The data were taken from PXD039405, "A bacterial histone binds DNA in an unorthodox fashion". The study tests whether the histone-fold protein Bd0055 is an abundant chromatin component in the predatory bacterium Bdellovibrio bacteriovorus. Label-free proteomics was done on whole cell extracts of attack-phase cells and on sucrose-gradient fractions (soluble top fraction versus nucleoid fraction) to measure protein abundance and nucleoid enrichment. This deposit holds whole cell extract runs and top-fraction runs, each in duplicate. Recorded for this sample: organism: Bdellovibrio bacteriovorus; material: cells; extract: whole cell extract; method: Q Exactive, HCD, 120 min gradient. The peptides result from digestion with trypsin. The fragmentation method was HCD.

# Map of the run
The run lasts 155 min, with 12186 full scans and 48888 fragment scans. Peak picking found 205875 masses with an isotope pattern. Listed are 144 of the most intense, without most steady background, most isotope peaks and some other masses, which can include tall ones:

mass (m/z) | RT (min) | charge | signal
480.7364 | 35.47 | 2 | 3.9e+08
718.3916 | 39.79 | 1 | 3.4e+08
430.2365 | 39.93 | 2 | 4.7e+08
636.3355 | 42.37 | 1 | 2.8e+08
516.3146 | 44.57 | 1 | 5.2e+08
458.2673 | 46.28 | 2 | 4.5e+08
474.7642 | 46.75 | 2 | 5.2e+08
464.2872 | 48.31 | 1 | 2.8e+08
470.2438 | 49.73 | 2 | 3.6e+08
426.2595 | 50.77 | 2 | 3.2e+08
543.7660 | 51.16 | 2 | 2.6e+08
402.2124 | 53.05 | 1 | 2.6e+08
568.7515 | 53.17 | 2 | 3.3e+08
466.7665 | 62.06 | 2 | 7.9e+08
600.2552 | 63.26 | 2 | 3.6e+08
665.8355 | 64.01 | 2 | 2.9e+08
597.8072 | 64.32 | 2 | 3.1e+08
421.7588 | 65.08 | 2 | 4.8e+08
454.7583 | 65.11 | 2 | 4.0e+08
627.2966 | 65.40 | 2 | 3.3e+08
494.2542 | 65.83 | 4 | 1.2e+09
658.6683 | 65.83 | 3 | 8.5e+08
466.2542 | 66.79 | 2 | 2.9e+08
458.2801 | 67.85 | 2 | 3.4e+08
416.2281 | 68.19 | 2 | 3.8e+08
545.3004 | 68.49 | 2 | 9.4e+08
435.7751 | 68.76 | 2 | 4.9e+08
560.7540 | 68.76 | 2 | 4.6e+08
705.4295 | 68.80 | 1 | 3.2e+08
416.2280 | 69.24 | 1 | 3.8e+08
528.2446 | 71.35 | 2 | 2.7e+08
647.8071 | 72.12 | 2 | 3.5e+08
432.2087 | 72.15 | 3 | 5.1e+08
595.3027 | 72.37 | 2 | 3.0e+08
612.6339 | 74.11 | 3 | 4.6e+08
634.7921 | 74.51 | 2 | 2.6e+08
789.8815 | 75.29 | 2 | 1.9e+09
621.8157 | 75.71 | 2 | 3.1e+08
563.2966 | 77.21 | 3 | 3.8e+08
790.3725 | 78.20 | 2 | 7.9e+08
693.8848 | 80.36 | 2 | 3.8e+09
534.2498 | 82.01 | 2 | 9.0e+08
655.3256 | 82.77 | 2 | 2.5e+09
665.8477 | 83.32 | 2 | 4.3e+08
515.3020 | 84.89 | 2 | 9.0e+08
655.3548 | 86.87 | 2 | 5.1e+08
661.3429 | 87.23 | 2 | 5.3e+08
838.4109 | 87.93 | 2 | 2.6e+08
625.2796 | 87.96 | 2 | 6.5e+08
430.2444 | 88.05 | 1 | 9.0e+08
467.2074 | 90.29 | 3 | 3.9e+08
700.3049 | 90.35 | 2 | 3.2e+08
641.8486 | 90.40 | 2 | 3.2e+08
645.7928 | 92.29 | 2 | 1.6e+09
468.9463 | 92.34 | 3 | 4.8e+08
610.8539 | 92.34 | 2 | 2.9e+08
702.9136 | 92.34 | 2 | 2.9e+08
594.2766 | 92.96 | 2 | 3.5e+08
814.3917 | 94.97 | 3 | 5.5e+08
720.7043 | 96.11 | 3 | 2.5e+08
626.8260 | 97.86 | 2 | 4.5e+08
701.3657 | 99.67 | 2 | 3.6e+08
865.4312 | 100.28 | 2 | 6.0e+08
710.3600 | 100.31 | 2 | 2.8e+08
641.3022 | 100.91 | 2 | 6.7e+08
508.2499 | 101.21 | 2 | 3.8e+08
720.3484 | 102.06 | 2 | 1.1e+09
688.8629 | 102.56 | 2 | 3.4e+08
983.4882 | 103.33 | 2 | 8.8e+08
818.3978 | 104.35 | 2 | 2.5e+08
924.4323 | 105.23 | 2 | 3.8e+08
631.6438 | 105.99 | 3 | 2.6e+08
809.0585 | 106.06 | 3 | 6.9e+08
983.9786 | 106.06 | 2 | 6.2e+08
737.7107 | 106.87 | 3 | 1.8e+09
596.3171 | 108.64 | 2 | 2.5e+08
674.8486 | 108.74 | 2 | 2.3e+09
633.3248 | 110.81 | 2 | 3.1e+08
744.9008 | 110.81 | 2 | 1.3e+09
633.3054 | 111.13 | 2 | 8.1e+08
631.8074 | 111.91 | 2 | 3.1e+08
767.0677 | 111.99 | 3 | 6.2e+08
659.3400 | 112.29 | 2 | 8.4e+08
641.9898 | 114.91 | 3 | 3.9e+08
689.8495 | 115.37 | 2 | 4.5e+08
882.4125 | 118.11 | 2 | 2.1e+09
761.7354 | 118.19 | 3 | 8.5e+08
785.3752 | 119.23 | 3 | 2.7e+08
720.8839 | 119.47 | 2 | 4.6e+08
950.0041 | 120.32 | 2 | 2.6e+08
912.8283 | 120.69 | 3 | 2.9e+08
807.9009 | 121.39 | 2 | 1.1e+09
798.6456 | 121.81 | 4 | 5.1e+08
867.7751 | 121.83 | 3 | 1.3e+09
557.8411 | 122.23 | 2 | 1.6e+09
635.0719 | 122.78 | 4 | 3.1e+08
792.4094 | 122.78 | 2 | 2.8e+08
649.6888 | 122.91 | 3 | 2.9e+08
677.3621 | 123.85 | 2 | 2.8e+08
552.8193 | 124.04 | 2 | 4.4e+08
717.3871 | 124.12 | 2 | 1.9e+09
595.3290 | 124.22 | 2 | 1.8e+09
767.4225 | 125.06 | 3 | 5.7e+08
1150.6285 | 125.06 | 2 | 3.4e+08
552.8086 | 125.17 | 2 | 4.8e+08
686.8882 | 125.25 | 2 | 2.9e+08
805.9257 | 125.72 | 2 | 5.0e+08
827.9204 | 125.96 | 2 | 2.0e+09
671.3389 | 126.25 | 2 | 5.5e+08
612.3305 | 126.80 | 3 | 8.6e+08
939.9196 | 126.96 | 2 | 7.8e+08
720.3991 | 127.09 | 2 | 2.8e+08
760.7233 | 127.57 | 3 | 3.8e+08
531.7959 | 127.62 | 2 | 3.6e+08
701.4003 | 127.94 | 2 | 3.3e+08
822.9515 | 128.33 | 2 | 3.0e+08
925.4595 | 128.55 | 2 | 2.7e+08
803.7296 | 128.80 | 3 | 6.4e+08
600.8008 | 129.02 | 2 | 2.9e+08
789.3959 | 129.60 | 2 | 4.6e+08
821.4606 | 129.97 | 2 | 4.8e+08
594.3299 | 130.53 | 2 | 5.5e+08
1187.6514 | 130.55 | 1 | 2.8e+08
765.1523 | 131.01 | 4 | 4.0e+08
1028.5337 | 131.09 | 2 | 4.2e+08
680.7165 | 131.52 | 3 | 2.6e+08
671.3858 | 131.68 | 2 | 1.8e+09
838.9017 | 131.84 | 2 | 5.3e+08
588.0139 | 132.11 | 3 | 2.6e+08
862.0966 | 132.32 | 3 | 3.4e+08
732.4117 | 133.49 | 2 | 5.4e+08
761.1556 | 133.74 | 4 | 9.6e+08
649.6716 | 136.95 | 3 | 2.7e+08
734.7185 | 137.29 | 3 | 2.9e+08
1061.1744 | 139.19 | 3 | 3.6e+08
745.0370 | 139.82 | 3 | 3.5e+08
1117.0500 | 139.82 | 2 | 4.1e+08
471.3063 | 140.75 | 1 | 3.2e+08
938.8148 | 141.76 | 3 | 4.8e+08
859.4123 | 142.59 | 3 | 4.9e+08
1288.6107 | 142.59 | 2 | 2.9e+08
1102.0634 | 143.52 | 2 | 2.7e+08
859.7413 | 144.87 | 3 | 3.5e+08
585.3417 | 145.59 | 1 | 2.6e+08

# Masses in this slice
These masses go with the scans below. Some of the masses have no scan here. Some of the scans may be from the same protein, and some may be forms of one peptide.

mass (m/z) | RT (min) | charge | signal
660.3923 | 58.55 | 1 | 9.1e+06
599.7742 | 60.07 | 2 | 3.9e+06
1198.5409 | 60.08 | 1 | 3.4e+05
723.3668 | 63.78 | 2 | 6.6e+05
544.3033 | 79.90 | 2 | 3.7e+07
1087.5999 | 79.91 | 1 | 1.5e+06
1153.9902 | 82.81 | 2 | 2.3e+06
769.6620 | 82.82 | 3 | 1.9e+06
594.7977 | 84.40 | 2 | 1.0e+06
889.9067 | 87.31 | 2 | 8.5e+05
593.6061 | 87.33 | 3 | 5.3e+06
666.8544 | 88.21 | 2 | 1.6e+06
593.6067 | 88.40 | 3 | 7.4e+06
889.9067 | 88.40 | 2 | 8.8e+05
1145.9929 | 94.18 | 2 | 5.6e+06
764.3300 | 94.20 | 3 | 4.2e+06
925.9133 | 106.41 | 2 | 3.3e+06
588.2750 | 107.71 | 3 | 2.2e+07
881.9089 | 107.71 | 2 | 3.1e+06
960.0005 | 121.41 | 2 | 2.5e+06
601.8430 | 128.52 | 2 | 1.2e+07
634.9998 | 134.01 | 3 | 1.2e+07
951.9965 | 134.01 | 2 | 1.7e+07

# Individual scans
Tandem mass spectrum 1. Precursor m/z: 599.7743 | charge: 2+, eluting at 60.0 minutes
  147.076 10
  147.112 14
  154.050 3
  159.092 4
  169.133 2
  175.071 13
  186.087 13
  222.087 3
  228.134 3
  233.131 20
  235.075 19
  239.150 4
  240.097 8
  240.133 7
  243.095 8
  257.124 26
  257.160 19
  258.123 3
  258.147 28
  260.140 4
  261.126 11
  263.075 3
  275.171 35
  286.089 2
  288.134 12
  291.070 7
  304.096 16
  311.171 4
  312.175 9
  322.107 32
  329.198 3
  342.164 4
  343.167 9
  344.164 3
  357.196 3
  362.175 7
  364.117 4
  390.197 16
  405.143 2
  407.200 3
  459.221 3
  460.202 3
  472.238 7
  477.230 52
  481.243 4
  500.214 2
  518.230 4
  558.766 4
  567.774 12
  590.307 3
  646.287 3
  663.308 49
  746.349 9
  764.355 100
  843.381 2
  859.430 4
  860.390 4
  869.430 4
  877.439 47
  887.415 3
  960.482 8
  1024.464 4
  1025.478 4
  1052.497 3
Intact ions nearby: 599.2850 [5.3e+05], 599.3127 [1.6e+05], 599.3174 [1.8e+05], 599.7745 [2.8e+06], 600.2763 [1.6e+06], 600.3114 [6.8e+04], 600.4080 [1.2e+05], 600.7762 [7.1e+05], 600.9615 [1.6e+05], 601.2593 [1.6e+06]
Fragment annotation: a(2) 147.08, y(1) 147.11, imm. W 159.09, b(2) 175.07, int. M[+15.9949]I-CO 233.13, int. SM[+15.9949] 235.08, y(2)-H2O 257.16, y(2)-NH3 258.15, int. TW-CO 260.14, int. M[+15.9949]I 261.13, y(2) 275.17, int. TW 288.13, b(3)-H2O 304.10, b(3) 322.11, int. M[+15.9949]IT-H2O 344.16, int. M[+15.9949]IT 362.18, y(3) 390.20, y(4)-H2O 459.22, y(4)-NH3 460.20, b(5)-CH4SO 472.24, y(4) 477.23, b(5)-H2O 518.23, prec-CH4SO++ 567.77, y(5)-NH3 646.29, y(5) 663.31, y(6)-H2O 746.35, y(6) 764.36, y(7)-H2O 859.43, y(7) 877.44, y(8)-CH4SO 960.48
Putative peptide: SSM[+15.9949]ITWSDQK 0.99
Protein: Penicillin-binding protein activator LpoB (Bd0220, Q6MR79)

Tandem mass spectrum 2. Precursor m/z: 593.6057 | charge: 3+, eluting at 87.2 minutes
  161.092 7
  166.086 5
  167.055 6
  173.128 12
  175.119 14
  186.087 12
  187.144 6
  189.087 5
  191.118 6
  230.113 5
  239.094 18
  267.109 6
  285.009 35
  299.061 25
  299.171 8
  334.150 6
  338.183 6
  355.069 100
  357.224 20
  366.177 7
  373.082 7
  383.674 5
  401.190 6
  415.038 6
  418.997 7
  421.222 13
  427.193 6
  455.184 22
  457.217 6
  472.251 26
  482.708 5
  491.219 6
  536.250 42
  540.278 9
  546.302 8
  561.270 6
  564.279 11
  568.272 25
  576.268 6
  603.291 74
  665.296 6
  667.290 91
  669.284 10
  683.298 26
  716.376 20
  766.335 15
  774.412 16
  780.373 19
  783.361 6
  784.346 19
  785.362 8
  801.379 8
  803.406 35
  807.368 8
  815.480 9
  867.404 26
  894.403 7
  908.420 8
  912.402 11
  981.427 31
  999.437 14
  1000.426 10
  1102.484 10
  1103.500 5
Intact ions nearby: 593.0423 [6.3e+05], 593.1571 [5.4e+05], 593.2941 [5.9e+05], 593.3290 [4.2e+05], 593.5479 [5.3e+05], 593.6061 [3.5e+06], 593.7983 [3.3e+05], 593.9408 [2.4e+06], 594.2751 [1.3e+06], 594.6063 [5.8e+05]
Fragment annotation: a(2) 161.09, y(1) 175.12, b(2) 189.09, int. TQ 230.11, int. EH 267.11, y(5)++ 334.15, y(3)-CH4SO 357.22, int. HID 366.18, b(7)-H2O++ 383.67, y(3) 421.22, a(4) 427.19, b(4) 455.18, y(4)-CH4SO 472.25, b(9)-H2O++ 491.22, y(4) 536.25, a(5) 540.28, b(5) 568.27, y(5)-CH4SO 603.29, y(5) 667.29, b(6) 683.30, y(6)-CH4SO 716.38, b(7)-H2O 766.34, y(6) 780.37, b(7) 784.35, y(7)-CH4SO 803.41, y(7) 867.40, b(8) 912.40, b(9)-H2O 981.43, b(9) 999.44
Putative peptide: TSEHIDTQSIMDM[+15.9949]VR 0.99
Protein: Penicillin-binding protein activator LpoB (Bd0220, Q6MR79)

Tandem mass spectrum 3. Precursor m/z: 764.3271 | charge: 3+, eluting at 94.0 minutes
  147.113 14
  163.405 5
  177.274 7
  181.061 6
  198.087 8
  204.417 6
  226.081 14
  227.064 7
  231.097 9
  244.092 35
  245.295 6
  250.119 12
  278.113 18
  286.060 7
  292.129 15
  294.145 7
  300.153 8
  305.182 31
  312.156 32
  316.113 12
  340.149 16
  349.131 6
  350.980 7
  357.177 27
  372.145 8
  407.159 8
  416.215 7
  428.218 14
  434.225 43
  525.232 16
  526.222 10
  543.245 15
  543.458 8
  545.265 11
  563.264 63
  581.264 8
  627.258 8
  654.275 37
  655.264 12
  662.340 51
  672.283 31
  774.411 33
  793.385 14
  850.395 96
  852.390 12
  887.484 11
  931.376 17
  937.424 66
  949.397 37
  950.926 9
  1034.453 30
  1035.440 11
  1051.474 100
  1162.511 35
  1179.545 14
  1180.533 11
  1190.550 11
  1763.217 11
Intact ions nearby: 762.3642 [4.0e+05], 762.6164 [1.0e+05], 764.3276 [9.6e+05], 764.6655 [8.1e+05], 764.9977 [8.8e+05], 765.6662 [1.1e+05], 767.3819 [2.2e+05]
Fragment annotation: y(1) 147.11, b(2)-H2O 226.08, b(2)-NH3 227.06, b(2) 244.09, int. YN-CO 250.12, int. YN 278.11, int. YQ 292.13, int. DIA 300.15, y(3) 305.18, int. ADE 316.11, b(3)-NH3 340.15, b(3) 357.18, int. EYN 407.16, y(4)-H2O 416.22, b(4) 428.22, y(4) 434.23, b(5)-H2O 525.23, b(5)-NH3 526.22, b(5) 543.25, y(5)-H2O 545.27, y(5) 563.26, y(11)-H2O++ 581.26, b(6)-H2O 654.28, b(6)-NH3 655.26, y(6) 662.34, b(6) 672.28, y(7) 793.39, y(8) 850.40, b(8)-H2O 931.38, y(9) 937.42, b(8) 949.40, y(10)-NH3 1034.45, y(10) 1051.47, y(11)-NH3 1162.51, y(11) 1179.55
Putative peptide: QDIADEYNYQNSGMVEEGTK 0.99
Protein: Penicillin-binding protein activator LpoB (Bd0220, Q6MR79)

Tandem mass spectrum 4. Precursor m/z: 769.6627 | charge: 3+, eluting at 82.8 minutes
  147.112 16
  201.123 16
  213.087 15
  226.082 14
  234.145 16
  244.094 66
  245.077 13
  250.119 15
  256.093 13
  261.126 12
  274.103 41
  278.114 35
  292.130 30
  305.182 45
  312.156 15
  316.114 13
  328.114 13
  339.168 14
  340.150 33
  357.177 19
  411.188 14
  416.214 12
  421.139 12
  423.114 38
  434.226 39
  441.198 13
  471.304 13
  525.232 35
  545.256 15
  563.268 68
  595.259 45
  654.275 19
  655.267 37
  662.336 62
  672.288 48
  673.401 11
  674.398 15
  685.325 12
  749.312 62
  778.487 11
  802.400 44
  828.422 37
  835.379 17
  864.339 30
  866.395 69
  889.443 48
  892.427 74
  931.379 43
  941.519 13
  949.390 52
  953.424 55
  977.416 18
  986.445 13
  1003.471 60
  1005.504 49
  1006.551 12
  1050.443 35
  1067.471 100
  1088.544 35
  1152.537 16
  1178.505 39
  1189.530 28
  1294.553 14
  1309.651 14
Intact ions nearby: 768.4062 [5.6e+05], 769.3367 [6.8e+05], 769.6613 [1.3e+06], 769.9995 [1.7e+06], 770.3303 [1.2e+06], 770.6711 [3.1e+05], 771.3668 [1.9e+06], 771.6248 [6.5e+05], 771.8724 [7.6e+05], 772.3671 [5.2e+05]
Compared with scan 3, the neutral mass is about 16.01 Da heavier. Recurring here: that scan's b(3), b(6), b(8), y(1), y(3), y(4), y(5) and y(6). Shifted by that mass: scan 3's y(8) to 866.40, y(9) to 953.42, y(10) to 1067.47.
Fragment annotation: y(1) 147.11, b(2)-H2O 226.08, b(2) 244.09, int. DE 245.08, int. YN-CO 250.12, int. YN 278.11, int. YQ 292.13, y(3) 305.18, int. ADE 316.11, b(3)-H2O 339.17, b(3)-NH3 340.15, b(3) 357.18, b(4)-NH3 411.19, y(4)-H2O 416.21, y(4) 434.23, b(5)-H2O 525.23, y(5)-H2O 545.26, y(5) 563.27, b(6)-H2O 654.28, y(6) 662.34, b(6) 672.29, y(8)-CH4SO 802.40, y(8) 866.40, b(8)-H2O 931.38, b(8) 949.39, y(9) 953.42, y(10)-CH4SO 1003.47, y(10)-NH3 1050.44, y(10) 1067.47, y(11)-NH3 1178.51
Putative peptide: QDIADEYNYQNSGM[+15.9949]VEEGTK 0.99
Protein: Penicillin-binding protein activator LpoB (Bd0220, Q6MR79)
Likely also present: GTDIM[+15.9949]LGGNADM[+15.9949]LAK, charge 2, m/z 769.86; its peaks: b(3) 274.10, y(9) 892.43, y(10) 1005.50, y(11) 1152.54

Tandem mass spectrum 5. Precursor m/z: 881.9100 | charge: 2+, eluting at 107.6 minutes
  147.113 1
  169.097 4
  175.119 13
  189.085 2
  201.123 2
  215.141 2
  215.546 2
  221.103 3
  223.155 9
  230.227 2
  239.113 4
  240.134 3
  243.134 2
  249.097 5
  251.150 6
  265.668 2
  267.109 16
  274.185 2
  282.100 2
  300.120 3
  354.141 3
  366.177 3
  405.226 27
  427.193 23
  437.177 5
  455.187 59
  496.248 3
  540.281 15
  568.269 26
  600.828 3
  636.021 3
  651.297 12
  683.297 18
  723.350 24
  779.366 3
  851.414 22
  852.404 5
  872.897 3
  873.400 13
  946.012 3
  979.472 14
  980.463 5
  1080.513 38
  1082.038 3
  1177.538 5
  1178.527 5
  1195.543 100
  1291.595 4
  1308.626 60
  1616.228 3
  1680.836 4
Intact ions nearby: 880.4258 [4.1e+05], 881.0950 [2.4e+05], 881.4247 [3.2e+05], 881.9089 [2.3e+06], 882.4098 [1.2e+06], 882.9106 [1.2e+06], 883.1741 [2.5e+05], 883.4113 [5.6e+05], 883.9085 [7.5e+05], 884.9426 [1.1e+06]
Compared with scan 2, this peptide measures about 15.99 Da lighter. The peaks in common include that scan's b(2), b(4), b(5), b(6) and y(1). Moved by the same mass: that scan's y(3) to 405.23, y(5) to 651.30, y(7) to 851.41.
Fragment annotation: y(1) 175.12, b(2) 189.09, int. SI 201.12, int. HI-CO 223.16, int. EH-CO 239.11, int. EH-H2O 249.10, int. HI 251.15, int. EH 267.11, y(2) 274.19, b(3)-H2O 300.12, int. SEH 354.14, int. HID 366.18, y(3) 405.23, a(4) 427.19, b(4)-H2O 437.18, b(4) 455.19, a(5) 540.28, b(5) 568.27, y(5) 651.30, b(6) 683.30, y(12)++ 723.35, y(13)-NH3++ 779.37, y(7) 851.41, prec-H2O++ 872.90, prec-NH3++ 873.40, y(8) 979.47, y(9) 1080.51, y(10)-H2O 1177.54, y(10)-NH3 1178.53, y(10) 1195.54, y(11)-NH3 1291.60, y(11) 1308.63
Putative peptide: TSEHIDTQSIMDMVR 0.99
Protein: Penicillin-binding protein activator LpoB (Bd0220, Q6MR79)

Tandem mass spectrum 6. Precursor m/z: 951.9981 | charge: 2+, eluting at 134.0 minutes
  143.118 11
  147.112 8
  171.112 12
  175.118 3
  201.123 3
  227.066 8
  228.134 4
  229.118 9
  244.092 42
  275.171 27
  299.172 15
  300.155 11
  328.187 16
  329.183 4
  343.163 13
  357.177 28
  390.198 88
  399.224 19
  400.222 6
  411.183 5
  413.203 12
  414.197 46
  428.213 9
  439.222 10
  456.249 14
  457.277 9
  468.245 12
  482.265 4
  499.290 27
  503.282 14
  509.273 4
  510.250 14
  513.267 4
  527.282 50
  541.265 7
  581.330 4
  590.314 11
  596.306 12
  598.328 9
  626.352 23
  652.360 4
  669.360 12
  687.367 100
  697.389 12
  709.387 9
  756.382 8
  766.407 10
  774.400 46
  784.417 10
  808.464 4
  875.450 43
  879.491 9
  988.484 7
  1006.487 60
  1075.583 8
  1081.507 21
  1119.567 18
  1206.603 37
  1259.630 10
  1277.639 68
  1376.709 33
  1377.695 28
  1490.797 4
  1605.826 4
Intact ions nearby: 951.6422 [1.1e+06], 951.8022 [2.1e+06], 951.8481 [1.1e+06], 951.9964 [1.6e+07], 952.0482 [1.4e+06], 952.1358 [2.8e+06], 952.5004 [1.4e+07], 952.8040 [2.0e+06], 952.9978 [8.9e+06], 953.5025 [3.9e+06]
Fragment annotation: a(2) 143.12, y(1) 147.11, b(2) 171.11, y(2)-NH3 201.12, int. VQ 228.13, int. DL 229.12, int. QD 244.09, y(3) 275.17, b(3) 299.17, int. DLV 328.19, int. VQD 343.16, int. QDL 357.18, y(4) 390.20, int. DLVA 399.22, int. PSIN[+0.9840] 413.20, b(4) 414.20, a(5) 499.29, y(5) 503.28, b(5)-H2O 509.27, b(5)-NH3 510.25, b(5) 527.28, int. PSIN[+0.9840]GA 541.27, y(6) 590.31, b(6) 626.35, y(7)-H2O 669.36, y(7) 687.37, b(7) 697.39, y(8)-H2O 756.38, b(8)-H2O 766.41, y(8) 774.40, b(8) 784.42, y(9) 875.45, b(9)-H2O 879.49, y(10)-H2O 988.48, y(10) 1006.49, y(11) 1119.57, y(12) 1206.60, y(13)-H2O 1259.63, y(13) 1277.64, y(14) 1376.71
Putative peptide: AVQDLVASLMTSPSIN[+0.9840]GAK 0.99
Protein: Penicillin-binding protein activator LpoB (Bd0220, Q6MR79)

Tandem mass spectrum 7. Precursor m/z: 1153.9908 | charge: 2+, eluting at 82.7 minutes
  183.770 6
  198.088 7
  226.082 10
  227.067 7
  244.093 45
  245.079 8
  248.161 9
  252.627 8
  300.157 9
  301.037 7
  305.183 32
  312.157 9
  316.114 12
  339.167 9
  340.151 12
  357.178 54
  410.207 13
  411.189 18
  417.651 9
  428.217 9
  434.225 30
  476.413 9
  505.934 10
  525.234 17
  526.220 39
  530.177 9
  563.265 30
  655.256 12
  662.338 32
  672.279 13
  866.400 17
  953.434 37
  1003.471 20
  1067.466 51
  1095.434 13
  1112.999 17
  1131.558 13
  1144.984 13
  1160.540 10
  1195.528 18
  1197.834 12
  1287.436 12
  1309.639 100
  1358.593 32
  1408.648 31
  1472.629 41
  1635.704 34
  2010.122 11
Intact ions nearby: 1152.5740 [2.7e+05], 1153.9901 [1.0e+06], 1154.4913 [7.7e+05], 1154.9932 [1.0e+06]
The same neutral mass as scan 4, at another charge and at about the same time. The peaks in common include scan 4's b(6), y(3), y(4), y(5), y(6), y(8), y(9) and y(10).
Fragment annotation: b(2)-H2O 226.08, b(2)-NH3 227.07, b(2) 244.09, int. DE 245.08, y(2) 248.16, int. DIA 300.16, y(3) 305.18, int. ADE 316.11, b(3)-H2O 339.17, b(3)-NH3 340.15, b(3) 357.18, b(4)-H2O 410.21, b(4)-NH3 411.19, b(4) 428.22, y(4) 434.23, b(5)-H2O 525.23, b(5)-NH3 526.22, y(5) 563.27, b(6)-NH3 655.26, y(6) 662.34, b(6) 672.28, y(8) 866.40, y(9) 953.43, y(10)-CH4SO 1003.47, y(10) 1067.47, b(9)-NH3 1095.43, prec-H2O++ 1144.98, y(11) 1195.53, y(12) 1358.59, y(13) 1472.63, y(14) 1635.70
Putative peptide: QDIADEYNYQNSGM[+15.9949]VEEGTK 0.99
Protein: Penicillin-binding protein activator LpoB (Bd0220, Q6MR79)

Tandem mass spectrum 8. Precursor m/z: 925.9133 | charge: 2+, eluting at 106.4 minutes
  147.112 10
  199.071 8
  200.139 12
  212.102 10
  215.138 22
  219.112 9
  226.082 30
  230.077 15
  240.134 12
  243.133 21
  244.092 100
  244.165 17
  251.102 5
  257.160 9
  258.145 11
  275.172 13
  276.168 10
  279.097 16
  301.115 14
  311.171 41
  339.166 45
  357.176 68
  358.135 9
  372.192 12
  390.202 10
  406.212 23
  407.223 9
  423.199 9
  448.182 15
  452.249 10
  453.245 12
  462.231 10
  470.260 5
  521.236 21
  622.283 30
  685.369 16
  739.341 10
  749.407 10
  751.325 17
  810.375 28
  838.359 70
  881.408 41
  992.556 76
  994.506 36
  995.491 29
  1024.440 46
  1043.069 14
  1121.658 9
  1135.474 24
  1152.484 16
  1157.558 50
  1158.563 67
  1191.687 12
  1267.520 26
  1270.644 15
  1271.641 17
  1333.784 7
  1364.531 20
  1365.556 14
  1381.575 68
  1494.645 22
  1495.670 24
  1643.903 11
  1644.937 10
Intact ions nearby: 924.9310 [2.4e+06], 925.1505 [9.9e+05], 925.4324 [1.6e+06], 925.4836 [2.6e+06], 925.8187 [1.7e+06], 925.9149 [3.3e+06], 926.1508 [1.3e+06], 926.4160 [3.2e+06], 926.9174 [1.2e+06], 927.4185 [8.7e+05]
Fragment annotation: y(1) 147.11, b(2)-H2O 226.08, int. ND 230.08, b(2) 244.09, y(2)-H2O 257.16, y(2)-NH3 258.15, y(2) 275.17, b(3)-H2O 339.17, b(3) 357.18, int. NDQ 358.14, y(3) 406.21, b(4)-H2O 452.25, b(4) 470.26, y(4) 521.24, y(5) 622.28, y(6) 751.33, y(7) 838.36, y(8) 1024.44, y(9)-NH3 1135.47, y(9) 1152.48, y(10) 1267.52, y(11)-NH3 1364.53, y(11) 1381.58, y(12) 1494.65
Putative peptide: ENLLNDQWSETDMQK 0.99
Protein: Penicillin-binding protein activator LpoB (Bd0220, Q6MR79)
Likely also present: YDANNIYLAANYGETR, charge 2, m/z 924.43; its peaks: y(2) 276.17, b(2) 279.10, y(4) 462.23, y(7) 810.38, y(8) 881.41, y(10) 1157.56, y(11) 1270.64

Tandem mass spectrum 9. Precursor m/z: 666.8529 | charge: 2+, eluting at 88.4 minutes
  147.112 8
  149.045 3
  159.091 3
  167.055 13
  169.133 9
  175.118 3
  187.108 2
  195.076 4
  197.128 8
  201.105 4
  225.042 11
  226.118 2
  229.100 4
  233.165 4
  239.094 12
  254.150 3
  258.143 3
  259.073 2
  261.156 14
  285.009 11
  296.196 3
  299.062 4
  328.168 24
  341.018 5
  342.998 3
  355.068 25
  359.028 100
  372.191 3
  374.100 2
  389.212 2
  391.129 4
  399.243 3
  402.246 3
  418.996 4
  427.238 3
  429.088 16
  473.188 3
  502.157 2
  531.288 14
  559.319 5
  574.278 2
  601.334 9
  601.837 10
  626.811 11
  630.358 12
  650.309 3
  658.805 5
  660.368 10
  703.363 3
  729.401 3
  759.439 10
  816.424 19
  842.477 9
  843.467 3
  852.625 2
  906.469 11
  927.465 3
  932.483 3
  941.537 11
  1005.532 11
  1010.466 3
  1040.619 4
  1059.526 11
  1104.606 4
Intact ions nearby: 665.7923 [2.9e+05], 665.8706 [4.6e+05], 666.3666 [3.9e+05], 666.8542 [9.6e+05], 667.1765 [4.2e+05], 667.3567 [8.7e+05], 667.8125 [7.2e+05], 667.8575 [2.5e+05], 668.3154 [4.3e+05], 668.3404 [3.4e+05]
Fragment annotation: y(1) 147.11, a(2) 201.11, b(2) 229.10, int. VTG 258.14, y(2) 261.16, int. PVV 296.20, b(3) 328.17, y(3)-NH3 372.19, y(3) 389.21, a(4) 399.24, b(4) 427.24, y(5) 559.32, b(5) 574.28, y(11)++ 601.33, y(11)++ isotope 601.84, y(6) 660.37, y(7) 759.44, y(8)-CH4SO 842.48, y(8) 906.47, y(9)-CH4SO 941.54, y(9) 1005.53, y(10) 1104.61
Putative peptide: MPVVM[+15.9949]VTGLQNK 0.99
Protein: Penicillin-binding protein activator LpoB (Bd0220, Q6MR79)
Likely also present: QM[+15.9949]DQWVELNR, charge 2, m/z 667.81; its peaks: y(1) 175.12, b(3) 391.13, y(3) 402.25, y(4) 531.29, y(5) 630.36, y(8) 1059.53

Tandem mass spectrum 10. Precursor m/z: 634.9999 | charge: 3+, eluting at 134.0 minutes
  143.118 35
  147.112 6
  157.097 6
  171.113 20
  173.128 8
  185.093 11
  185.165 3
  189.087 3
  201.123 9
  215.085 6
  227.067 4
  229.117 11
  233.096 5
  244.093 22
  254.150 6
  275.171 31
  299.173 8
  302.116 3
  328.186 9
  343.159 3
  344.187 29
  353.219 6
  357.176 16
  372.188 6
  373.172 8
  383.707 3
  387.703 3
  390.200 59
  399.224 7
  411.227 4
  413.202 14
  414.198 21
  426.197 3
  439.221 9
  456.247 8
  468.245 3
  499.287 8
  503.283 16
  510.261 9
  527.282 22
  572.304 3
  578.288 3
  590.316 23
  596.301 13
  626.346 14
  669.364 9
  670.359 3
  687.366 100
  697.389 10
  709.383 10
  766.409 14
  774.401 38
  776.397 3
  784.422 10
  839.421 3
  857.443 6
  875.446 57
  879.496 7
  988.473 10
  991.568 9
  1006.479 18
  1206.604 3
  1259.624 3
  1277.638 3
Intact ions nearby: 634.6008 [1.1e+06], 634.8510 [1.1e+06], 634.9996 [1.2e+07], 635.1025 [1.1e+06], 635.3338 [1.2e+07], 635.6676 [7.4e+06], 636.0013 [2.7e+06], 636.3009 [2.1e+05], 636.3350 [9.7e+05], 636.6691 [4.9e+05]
Same neutral mass as scan 6, in a different charge state and at about the same time. The peaks in common include scan 6's y(5), y(6), y(7), y(8), y(9), y(10), y(12) and y(13).
Fragment annotation: a(2) 143.12, y(1) 147.11, int. SP-CO 157.10, b(2) 171.11, int. SP 185.09, int. TS 189.09, y(2)-NH3 201.12, int. MT-H2O 215.09, int. DL 229.12, int. MT 233.10, int. QD 244.09, y(3) 275.17, b(3) 299.17, int. DLV 328.19, int. VQD 343.16, y(7)++ 344.19, int. QDL 357.18, y(4)-H2O 372.19, y(4)-NH3 373.17, y(8)++ 387.70, y(4) 390.20, int. DLVA 399.22, int. PSIN[+0.9840] 413.20, b(4) 414.20, int. VQDL 456.25, a(5) 499.29, y(5) 503.28, b(5)-NH3 510.26, b(5) 527.28, y(6)-H2O 572.30, y(6) 590.32, b(6) 626.35, y(7)-H2O 669.36, y(7) 687.37, b(7) 697.39, b(8)-H2O 766.41, y(8) 774.40, b(8) 784.42, y(9)-H2O 857.44, y(9) 875.45, b(9)-H2O 879.50, y(10)-H2O 988.47, y(10) 1006.48, y(12) 1206.60, y(13)-H2O 1259.62, y(13) 1277.64
Putative peptide: AVQDLVASLMTSPSIN[+0.9840]GAK 0.99
Protein: Penicillin-binding protein activator LpoB (Bd0220, Q6MR79)

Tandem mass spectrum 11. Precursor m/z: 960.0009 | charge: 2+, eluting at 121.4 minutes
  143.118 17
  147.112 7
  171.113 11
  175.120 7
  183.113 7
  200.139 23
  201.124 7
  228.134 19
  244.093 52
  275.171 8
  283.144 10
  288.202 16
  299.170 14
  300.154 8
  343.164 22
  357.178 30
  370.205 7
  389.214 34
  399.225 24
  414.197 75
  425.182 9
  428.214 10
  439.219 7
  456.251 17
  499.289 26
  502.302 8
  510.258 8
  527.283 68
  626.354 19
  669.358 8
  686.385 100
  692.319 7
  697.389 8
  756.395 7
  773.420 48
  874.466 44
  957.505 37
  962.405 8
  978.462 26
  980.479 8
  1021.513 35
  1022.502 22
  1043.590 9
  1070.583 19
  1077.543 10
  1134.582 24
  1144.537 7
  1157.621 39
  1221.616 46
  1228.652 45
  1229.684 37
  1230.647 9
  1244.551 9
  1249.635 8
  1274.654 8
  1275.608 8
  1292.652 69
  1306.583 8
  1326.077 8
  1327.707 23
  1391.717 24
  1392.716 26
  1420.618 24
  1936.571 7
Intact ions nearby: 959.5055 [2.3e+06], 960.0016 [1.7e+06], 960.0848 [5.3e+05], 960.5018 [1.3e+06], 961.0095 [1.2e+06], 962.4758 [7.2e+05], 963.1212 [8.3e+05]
Fragment annotation: a(2) 143.12, y(1) 147.11, b(2) 171.11, y(2)-H2O 200.14, y(2)-NH3 201.12, int. VQ 228.13, int. QD 244.09, y(3) 275.17, b(3) 299.17, int. VQD 343.16, int. QDL 357.18, y(4) 389.21, int. DLVA 399.23, b(4) 414.20, a(5) 499.29, y(5) 502.30, b(5)-NH3 510.26, b(5) 527.28, b(6) 626.35, y(7)-NH3 669.36, y(7) 686.39, b(7) 697.39, y(8)-NH3 756.40, y(8) 773.42, y(9) 874.47, y(10)-CH4SO 957.51, y(10) 1021.51, y(11)-CH4SO 1070.58, y(11) 1134.58, y(12)-CH4SO 1157.62, y(12) 1221.62, y(13)-CH4SO 1228.65, y(13)-H2O 1274.65, y(13)-NH3 1275.61, y(13) 1292.65, y(14) 1391.72, y(14) isotope 1392.72
Putative peptide: AVQDLVASLM[+15.9949]TSPSINGAK at M+1 0.99
Protein: Penicillin-binding protein activator LpoB (Bd0220, Q6MR79)

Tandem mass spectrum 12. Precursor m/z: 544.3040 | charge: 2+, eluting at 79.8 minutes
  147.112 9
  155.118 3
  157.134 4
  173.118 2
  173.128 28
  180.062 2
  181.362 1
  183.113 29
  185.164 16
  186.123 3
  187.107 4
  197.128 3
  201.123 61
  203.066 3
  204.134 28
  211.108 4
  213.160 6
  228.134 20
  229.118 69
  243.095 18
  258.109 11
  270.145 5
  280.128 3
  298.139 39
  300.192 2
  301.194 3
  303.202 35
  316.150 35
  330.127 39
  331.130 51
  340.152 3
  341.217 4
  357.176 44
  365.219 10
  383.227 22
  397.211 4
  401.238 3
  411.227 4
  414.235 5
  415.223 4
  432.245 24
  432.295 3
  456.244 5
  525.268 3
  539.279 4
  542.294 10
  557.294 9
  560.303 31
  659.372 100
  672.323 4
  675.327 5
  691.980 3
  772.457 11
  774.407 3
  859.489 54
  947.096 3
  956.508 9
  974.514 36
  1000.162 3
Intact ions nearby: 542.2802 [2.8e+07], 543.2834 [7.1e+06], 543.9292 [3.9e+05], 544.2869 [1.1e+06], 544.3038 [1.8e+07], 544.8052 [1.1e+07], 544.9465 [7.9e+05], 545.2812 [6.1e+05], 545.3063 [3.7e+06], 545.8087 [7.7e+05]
Fragment annotation: y(1) 147.11, int. IV-CO 185.16, y(2)-H2O 186.12, y(2)-NH3 187.11, a(2) 201.12, int. DS 203.07, y(2) 204.13, b(2)-H2O 211.11, int. IV 213.16, int. VQ 228.13, b(2) 229.12, int. QE 258.11, b(3)-H2O 298.14, int. SIV 300.19, y(3) 303.20, b(3) 316.15, int. IVQ 341.22, int. VQE 357.18, b(4)-H2O 411.23, y(4)-H2O 414.24, y(4)-NH3 415.22, y(4) 432.25, int. VQEV 456.24, y(5)-H2O 542.29, y(5) 560.30, y(6) 659.37, y(7) 772.46, y(8) 859.49, y(9)-H2O 956.51, y(9) 974.51
Putative peptide: LDSIVQEVGK 0.99
Protein: Penicillin-binding protein activator LpoB (Bd0220, Q6MR79)

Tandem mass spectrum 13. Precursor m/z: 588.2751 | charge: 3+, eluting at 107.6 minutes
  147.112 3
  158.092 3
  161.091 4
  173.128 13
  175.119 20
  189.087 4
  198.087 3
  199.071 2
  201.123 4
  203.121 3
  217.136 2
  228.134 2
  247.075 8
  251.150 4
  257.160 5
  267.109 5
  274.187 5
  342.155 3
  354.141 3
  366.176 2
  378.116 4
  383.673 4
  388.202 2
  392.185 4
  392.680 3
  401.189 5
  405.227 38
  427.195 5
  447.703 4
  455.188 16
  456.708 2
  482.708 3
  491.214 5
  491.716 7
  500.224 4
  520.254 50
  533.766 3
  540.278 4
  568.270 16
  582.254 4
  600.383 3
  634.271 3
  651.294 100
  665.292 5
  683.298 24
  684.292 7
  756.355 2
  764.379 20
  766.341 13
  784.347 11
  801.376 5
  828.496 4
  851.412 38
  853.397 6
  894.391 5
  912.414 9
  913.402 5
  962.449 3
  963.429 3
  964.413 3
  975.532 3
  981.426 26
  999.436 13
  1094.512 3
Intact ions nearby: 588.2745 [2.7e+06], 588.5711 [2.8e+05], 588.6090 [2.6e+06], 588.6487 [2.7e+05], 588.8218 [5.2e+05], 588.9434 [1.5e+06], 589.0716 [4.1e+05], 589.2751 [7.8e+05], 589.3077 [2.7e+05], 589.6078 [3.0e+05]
Same neutral mass as scan 5, in a different charge state and at about the same time. Shared peaks include scan 5's b(4), b(5), b(6), y(1), y(2), y(3), y(5) and y(7).
Fragment annotation: y(1)-NH3 158.09, a(2) 161.09, int. SI-CO 173.13, y(1) 175.12, b(2) 189.09, int. SI 201.12, int. MD 247.08, int. HI 251.15, y(2)-NH3 257.16, int. EH 267.11, y(2) 274.19, b(6)++ 342.16, int. SEH 354.14, int. HID 366.18, int. MDM 378.12, b(7)-H2O++ 383.67, y(3)-NH3 388.20, b(7)++ 392.68, y(3) 405.23, a(4) 427.20, b(8)-H2O++ 447.70, b(4) 455.19, b(8)++ 456.71, b(9)-H2O++ 491.21, b(9)-H2O++ isotope 491.72, b(9)++ 500.22, y(4) 520.25, a(5) 540.28, b(5) 568.27, y(5)-NH3 634.27, y(5) 651.29, b(6)-H2O 665.29, b(6) 683.30, a(7) 756.36, y(6) 764.38, b(7)-H2O 766.34, b(7) 784.35, y(7) 851.41, b(8)-H2O 894.39, b(8) 912.41, y(8)-NH3 962.45, b(9)-H2O 981.43, b(9) 999.44, b(10)-H2O 1094.51
Putative peptide: TSEHIDTQSIMDMVR 0.99
Protein: Penicillin-binding protein activator LpoB (Bd0220, Q6MR79)

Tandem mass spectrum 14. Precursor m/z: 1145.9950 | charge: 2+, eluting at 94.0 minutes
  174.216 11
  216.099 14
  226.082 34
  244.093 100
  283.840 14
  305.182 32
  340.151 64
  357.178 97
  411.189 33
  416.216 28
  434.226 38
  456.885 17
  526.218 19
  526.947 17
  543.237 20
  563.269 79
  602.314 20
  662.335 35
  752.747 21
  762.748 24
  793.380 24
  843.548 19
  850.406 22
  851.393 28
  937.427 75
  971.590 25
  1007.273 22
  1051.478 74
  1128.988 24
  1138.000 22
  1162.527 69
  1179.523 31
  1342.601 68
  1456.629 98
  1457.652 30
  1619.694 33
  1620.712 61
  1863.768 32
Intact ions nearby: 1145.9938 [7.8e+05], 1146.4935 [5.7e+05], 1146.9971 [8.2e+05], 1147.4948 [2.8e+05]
The same neutral mass as scan 3, in a different charge state and at about the same time. Shared peaks include that scan's y(4), y(5), y(6), y(7), y(8), y(9), y(10) and y(11).
Fragment annotation: a(2) 216.10, b(2)-H2O 226.08, b(2) 244.09, y(3) 305.18, b(3)-NH3 340.15, b(3) 357.18, b(4)-NH3 411.19, y(4)-H2O 416.22, y(4) 434.23, b(5)-NH3 526.22, b(5) 543.24, y(5) 563.27, y(6) 662.34, y(7) 793.38, y(8) 850.41, y(9) 937.43, y(10) 1051.48, y(11)-NH3 1162.53, y(11) 1179.52, y(12) 1342.60, y(13) 1456.63, y(14) 1619.69, y(16) 1863.77
Putative peptide: QDIADEYNYQNSGMVEEGTK 0.99
Protein: Penicillin-binding protein activator LpoB (Bd0220, Q6MR79)

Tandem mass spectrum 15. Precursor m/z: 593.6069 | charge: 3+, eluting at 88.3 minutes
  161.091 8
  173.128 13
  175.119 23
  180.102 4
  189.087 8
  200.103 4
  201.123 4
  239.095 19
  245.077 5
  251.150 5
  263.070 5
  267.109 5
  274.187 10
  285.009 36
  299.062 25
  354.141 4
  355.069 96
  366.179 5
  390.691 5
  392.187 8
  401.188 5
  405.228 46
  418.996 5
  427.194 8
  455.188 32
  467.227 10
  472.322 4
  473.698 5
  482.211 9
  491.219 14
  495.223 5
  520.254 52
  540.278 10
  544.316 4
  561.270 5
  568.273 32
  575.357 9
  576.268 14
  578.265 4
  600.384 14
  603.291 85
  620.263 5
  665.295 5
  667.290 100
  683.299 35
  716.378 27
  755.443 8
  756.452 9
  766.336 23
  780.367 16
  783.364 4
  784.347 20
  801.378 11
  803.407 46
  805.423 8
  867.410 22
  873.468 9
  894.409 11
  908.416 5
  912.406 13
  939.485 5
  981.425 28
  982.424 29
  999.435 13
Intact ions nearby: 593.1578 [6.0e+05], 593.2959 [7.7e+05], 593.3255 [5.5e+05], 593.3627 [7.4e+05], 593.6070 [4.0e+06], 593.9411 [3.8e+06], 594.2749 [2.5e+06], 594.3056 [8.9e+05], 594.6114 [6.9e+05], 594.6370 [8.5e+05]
Same precursor as scan 2. A modification may sit on another residue here, which would move the fragments between the two sites. Recurring here: that scan's b(6), b(7), b(8), b(9), y(1), y(5), y(6) and y(7).
Fragment annotation: a(2) 161.09, int. SI-CO 173.13, y(1) 175.12, b(2) 189.09, int. SI 201.12, int. HI 251.15, int. M[+15.9949]D 263.07, int. EH 267.11, y(2) 274.19, int. SEH 354.14, int. HID 366.18, y(6)++ 390.69, y(3) 405.23, a(4) 427.19, b(4) 455.19, int. SEHI 467.23, b(9)-H2O++ 491.22, int. EHID 495.22, y(4) 520.25, a(5) 540.28, b(5) 568.27, y(5)-CH4SO 603.29, b(6)-H2O 665.30, y(5) 667.29, b(6) 683.30, y(6)-CH4SO 716.38, b(7)-H2O 766.34, y(6) 780.37, b(7) 784.35, y(7)-CH4SO 803.41, y(7) 867.41, b(8) 912.41, b(9)-H2O 981.43, b(9)-H2O isotope 982.42, b(9) 999.44
Putative peptide: TSEHIDTQSIM[+15.9949]DMVR 0.99
Protein: Penicillin-binding protein activator LpoB (Bd0220, Q6MR79)

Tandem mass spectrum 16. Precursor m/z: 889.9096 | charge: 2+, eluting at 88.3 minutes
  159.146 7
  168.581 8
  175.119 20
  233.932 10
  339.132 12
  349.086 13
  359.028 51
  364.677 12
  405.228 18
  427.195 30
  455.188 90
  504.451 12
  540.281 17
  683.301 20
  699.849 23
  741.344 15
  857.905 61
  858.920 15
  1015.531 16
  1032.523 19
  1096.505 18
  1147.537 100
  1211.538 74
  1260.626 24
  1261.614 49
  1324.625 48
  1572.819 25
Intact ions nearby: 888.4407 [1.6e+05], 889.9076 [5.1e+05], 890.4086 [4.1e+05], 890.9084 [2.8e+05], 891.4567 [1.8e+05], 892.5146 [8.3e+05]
Same neutral mass as scan 15, at another charge and at about the same time. Recurring here: scan 15's b(4), b(6), y(1) and y(3).
Fragment annotation: y(1) 175.12, y(3) 405.23, a(4) 427.20, b(4) 455.19, b(6) 683.30, prec-CH4SO++ 857.91, y(9) 1096.51, y(10)-CH4SO 1147.54, y(10) 1211.54, y(11)-CH4SO 1260.63, y(11) 1324.63
Putative peptide: TSEHIDTQSIM[+15.9949]DMVR 0.85
Protein: Penicillin-binding protein activator LpoB (Bd0220, Q6MR79)

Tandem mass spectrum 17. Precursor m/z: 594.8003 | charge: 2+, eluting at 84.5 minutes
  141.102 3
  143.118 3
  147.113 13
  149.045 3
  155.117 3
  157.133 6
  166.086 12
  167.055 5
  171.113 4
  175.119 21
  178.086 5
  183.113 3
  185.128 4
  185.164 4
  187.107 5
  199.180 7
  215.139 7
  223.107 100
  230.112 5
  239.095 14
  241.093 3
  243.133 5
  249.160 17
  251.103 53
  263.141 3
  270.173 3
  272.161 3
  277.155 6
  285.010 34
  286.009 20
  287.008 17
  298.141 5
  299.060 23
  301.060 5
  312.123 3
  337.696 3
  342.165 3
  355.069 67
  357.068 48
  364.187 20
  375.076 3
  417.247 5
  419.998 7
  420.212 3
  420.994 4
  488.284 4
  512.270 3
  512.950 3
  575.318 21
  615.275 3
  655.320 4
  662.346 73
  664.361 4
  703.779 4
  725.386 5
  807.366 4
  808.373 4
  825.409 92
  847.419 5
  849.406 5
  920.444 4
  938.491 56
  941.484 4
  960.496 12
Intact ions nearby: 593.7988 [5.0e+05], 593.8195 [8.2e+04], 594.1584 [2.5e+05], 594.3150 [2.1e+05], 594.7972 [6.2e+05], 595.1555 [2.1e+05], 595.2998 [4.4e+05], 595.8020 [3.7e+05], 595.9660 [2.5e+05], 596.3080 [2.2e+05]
Fragment annotation: int. AL-CO 157.13, y(1) 175.12, int. AL 185.13, int. LE-CO 215.14, a(2) 223.11, int. LE 243.13, int. YL-CO 249.16, b(2) 251.10, int. SAL 272.16, int. YL 277.16, b(3) 364.19, y(3) 417.25, y(4) 488.28, y(5) 575.32, y(6) 662.35, y(7) 825.41, y(8) 938.49
Putative peptide: SYLYSSALER 0.99
Protein: Putative sigma factor regulation protein (Bd3013, Q6MIY1)

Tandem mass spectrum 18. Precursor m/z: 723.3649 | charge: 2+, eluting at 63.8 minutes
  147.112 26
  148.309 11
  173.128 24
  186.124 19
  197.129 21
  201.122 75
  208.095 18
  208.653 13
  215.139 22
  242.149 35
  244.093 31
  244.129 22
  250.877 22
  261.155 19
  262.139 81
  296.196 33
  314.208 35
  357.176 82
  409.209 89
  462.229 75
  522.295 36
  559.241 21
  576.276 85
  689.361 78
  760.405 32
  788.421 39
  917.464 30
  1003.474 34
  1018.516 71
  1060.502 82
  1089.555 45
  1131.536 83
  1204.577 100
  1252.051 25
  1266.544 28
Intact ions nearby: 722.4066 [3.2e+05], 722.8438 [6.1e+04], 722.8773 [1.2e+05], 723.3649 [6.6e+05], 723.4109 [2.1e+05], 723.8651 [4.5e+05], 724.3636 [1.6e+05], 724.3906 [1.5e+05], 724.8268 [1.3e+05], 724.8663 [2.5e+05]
Fragment annotation: y(1) 147.11, b(2) 242.15, int. QD 244.09, y(2)-NH3 244.13, y(2) 261.16, b(3) 357.18, y(5) 462.23, y(6)-NH3 559.24, y(6) 576.28, y(7) 689.36, y(8) 788.42, y(9) 917.46, y(10) 1018.52, y(11) 1089.56, y(12) 1204.58
Putative peptide: IQDATEVINGGSNK 0.99
Protein: Putative sigma factor regulation protein (Bd3013, Q6MIY1)

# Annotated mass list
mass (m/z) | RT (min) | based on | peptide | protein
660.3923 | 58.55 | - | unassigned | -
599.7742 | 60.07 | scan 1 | SSM[+15.9949]ITWSDQK | Penicillin-binding protein activator LpoB (Q6MR79)
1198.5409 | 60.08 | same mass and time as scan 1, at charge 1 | SSM[+15.9949]ITWSDQK | Penicillin-binding protein activator LpoB (Q6MR79)
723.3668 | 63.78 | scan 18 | IQDATEVINGGSNK | Putative sigma factor regulation protein (Q6MIY1)
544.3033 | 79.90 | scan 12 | LDSIVQEVGK | Penicillin-binding protein activator LpoB (Q6MR79)
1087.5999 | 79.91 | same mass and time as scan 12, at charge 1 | LDSIVQEVGK | Penicillin-binding protein activator LpoB (Q6MR79)
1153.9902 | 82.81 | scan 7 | QDIADEYNYQNSGM[+15.9949]VEEGTK | Penicillin-binding protein activator LpoB (Q6MR79)
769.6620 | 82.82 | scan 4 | QDIADEYNYQNSGM[+15.9949]VEEGTK | Penicillin-binding protein activator LpoB (Q6MR79)
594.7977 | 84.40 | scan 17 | SYLYSSALER | Putative sigma factor regulation protein (Q6MIY1)
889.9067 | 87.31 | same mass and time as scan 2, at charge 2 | TSEHIDTQSIMDM[+15.9949]VR | Penicillin-binding protein activator LpoB (Q6MR79)
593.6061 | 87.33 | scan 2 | TSEHIDTQSIMDM[+15.9949]VR | Penicillin-binding protein activator LpoB (Q6MR79)
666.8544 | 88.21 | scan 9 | MPVVM[+15.9949]VTGLQNK | Penicillin-binding protein activator LpoB (Q6MR79)
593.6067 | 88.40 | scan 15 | TSEHIDTQSIM[+15.9949]DMVR | Penicillin-binding protein activator LpoB (Q6MR79)
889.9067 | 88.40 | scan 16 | TSEHIDTQSIM[+15.9949]DMVR | Penicillin-binding protein activator LpoB (Q6MR79)
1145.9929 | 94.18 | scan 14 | QDIADEYNYQNSGMVEEGTK | Penicillin-binding protein activator LpoB (Q6MR79)
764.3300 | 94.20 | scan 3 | QDIADEYNYQNSGMVEEGTK | Penicillin-binding protein activator LpoB (Q6MR79)
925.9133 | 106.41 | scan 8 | ENLLNDQWSETDMQK | Penicillin-binding protein activator LpoB (Q6MR79)
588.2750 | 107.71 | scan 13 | TSEHIDTQSIMDMVR | Penicillin-binding protein activator LpoB (Q6MR79)
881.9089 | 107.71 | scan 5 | TSEHIDTQSIMDMVR | Penicillin-binding protein activator LpoB (Q6MR79)
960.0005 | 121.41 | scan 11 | AVQDLVASLM[+15.9949]TSPSINGAK at M+1 | Penicillin-binding protein activator LpoB (Q6MR79)
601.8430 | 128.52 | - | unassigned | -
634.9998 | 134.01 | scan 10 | AVQDLVASLMTSPSIN[+0.9840]GAK | Penicillin-binding protein activator LpoB (Q6MR79)
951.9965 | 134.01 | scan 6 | AVQDLVASLMTSPSIN[+0.9840]GAK | Penicillin-binding protein activator LpoB (Q6MR79)

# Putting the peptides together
- Scans 1, 2, 3, 4, 5, 6, 7, 8, 9, 10, 11, 12, 13, 14, 15 and 16: 7 peptides of Penicillin-binding protein activator LpoB (Bd0220, Q6MR79). These scans cover residues 58-91, 93-119, 137-156, 173-182 and 199-208 of its 221 residues.
- Scans 17 and 18: 2 peptides of Putative sigma factor regulation protein (Bd3013, Q6MIY1). These scans cover residues 36-59 of its 583 residues.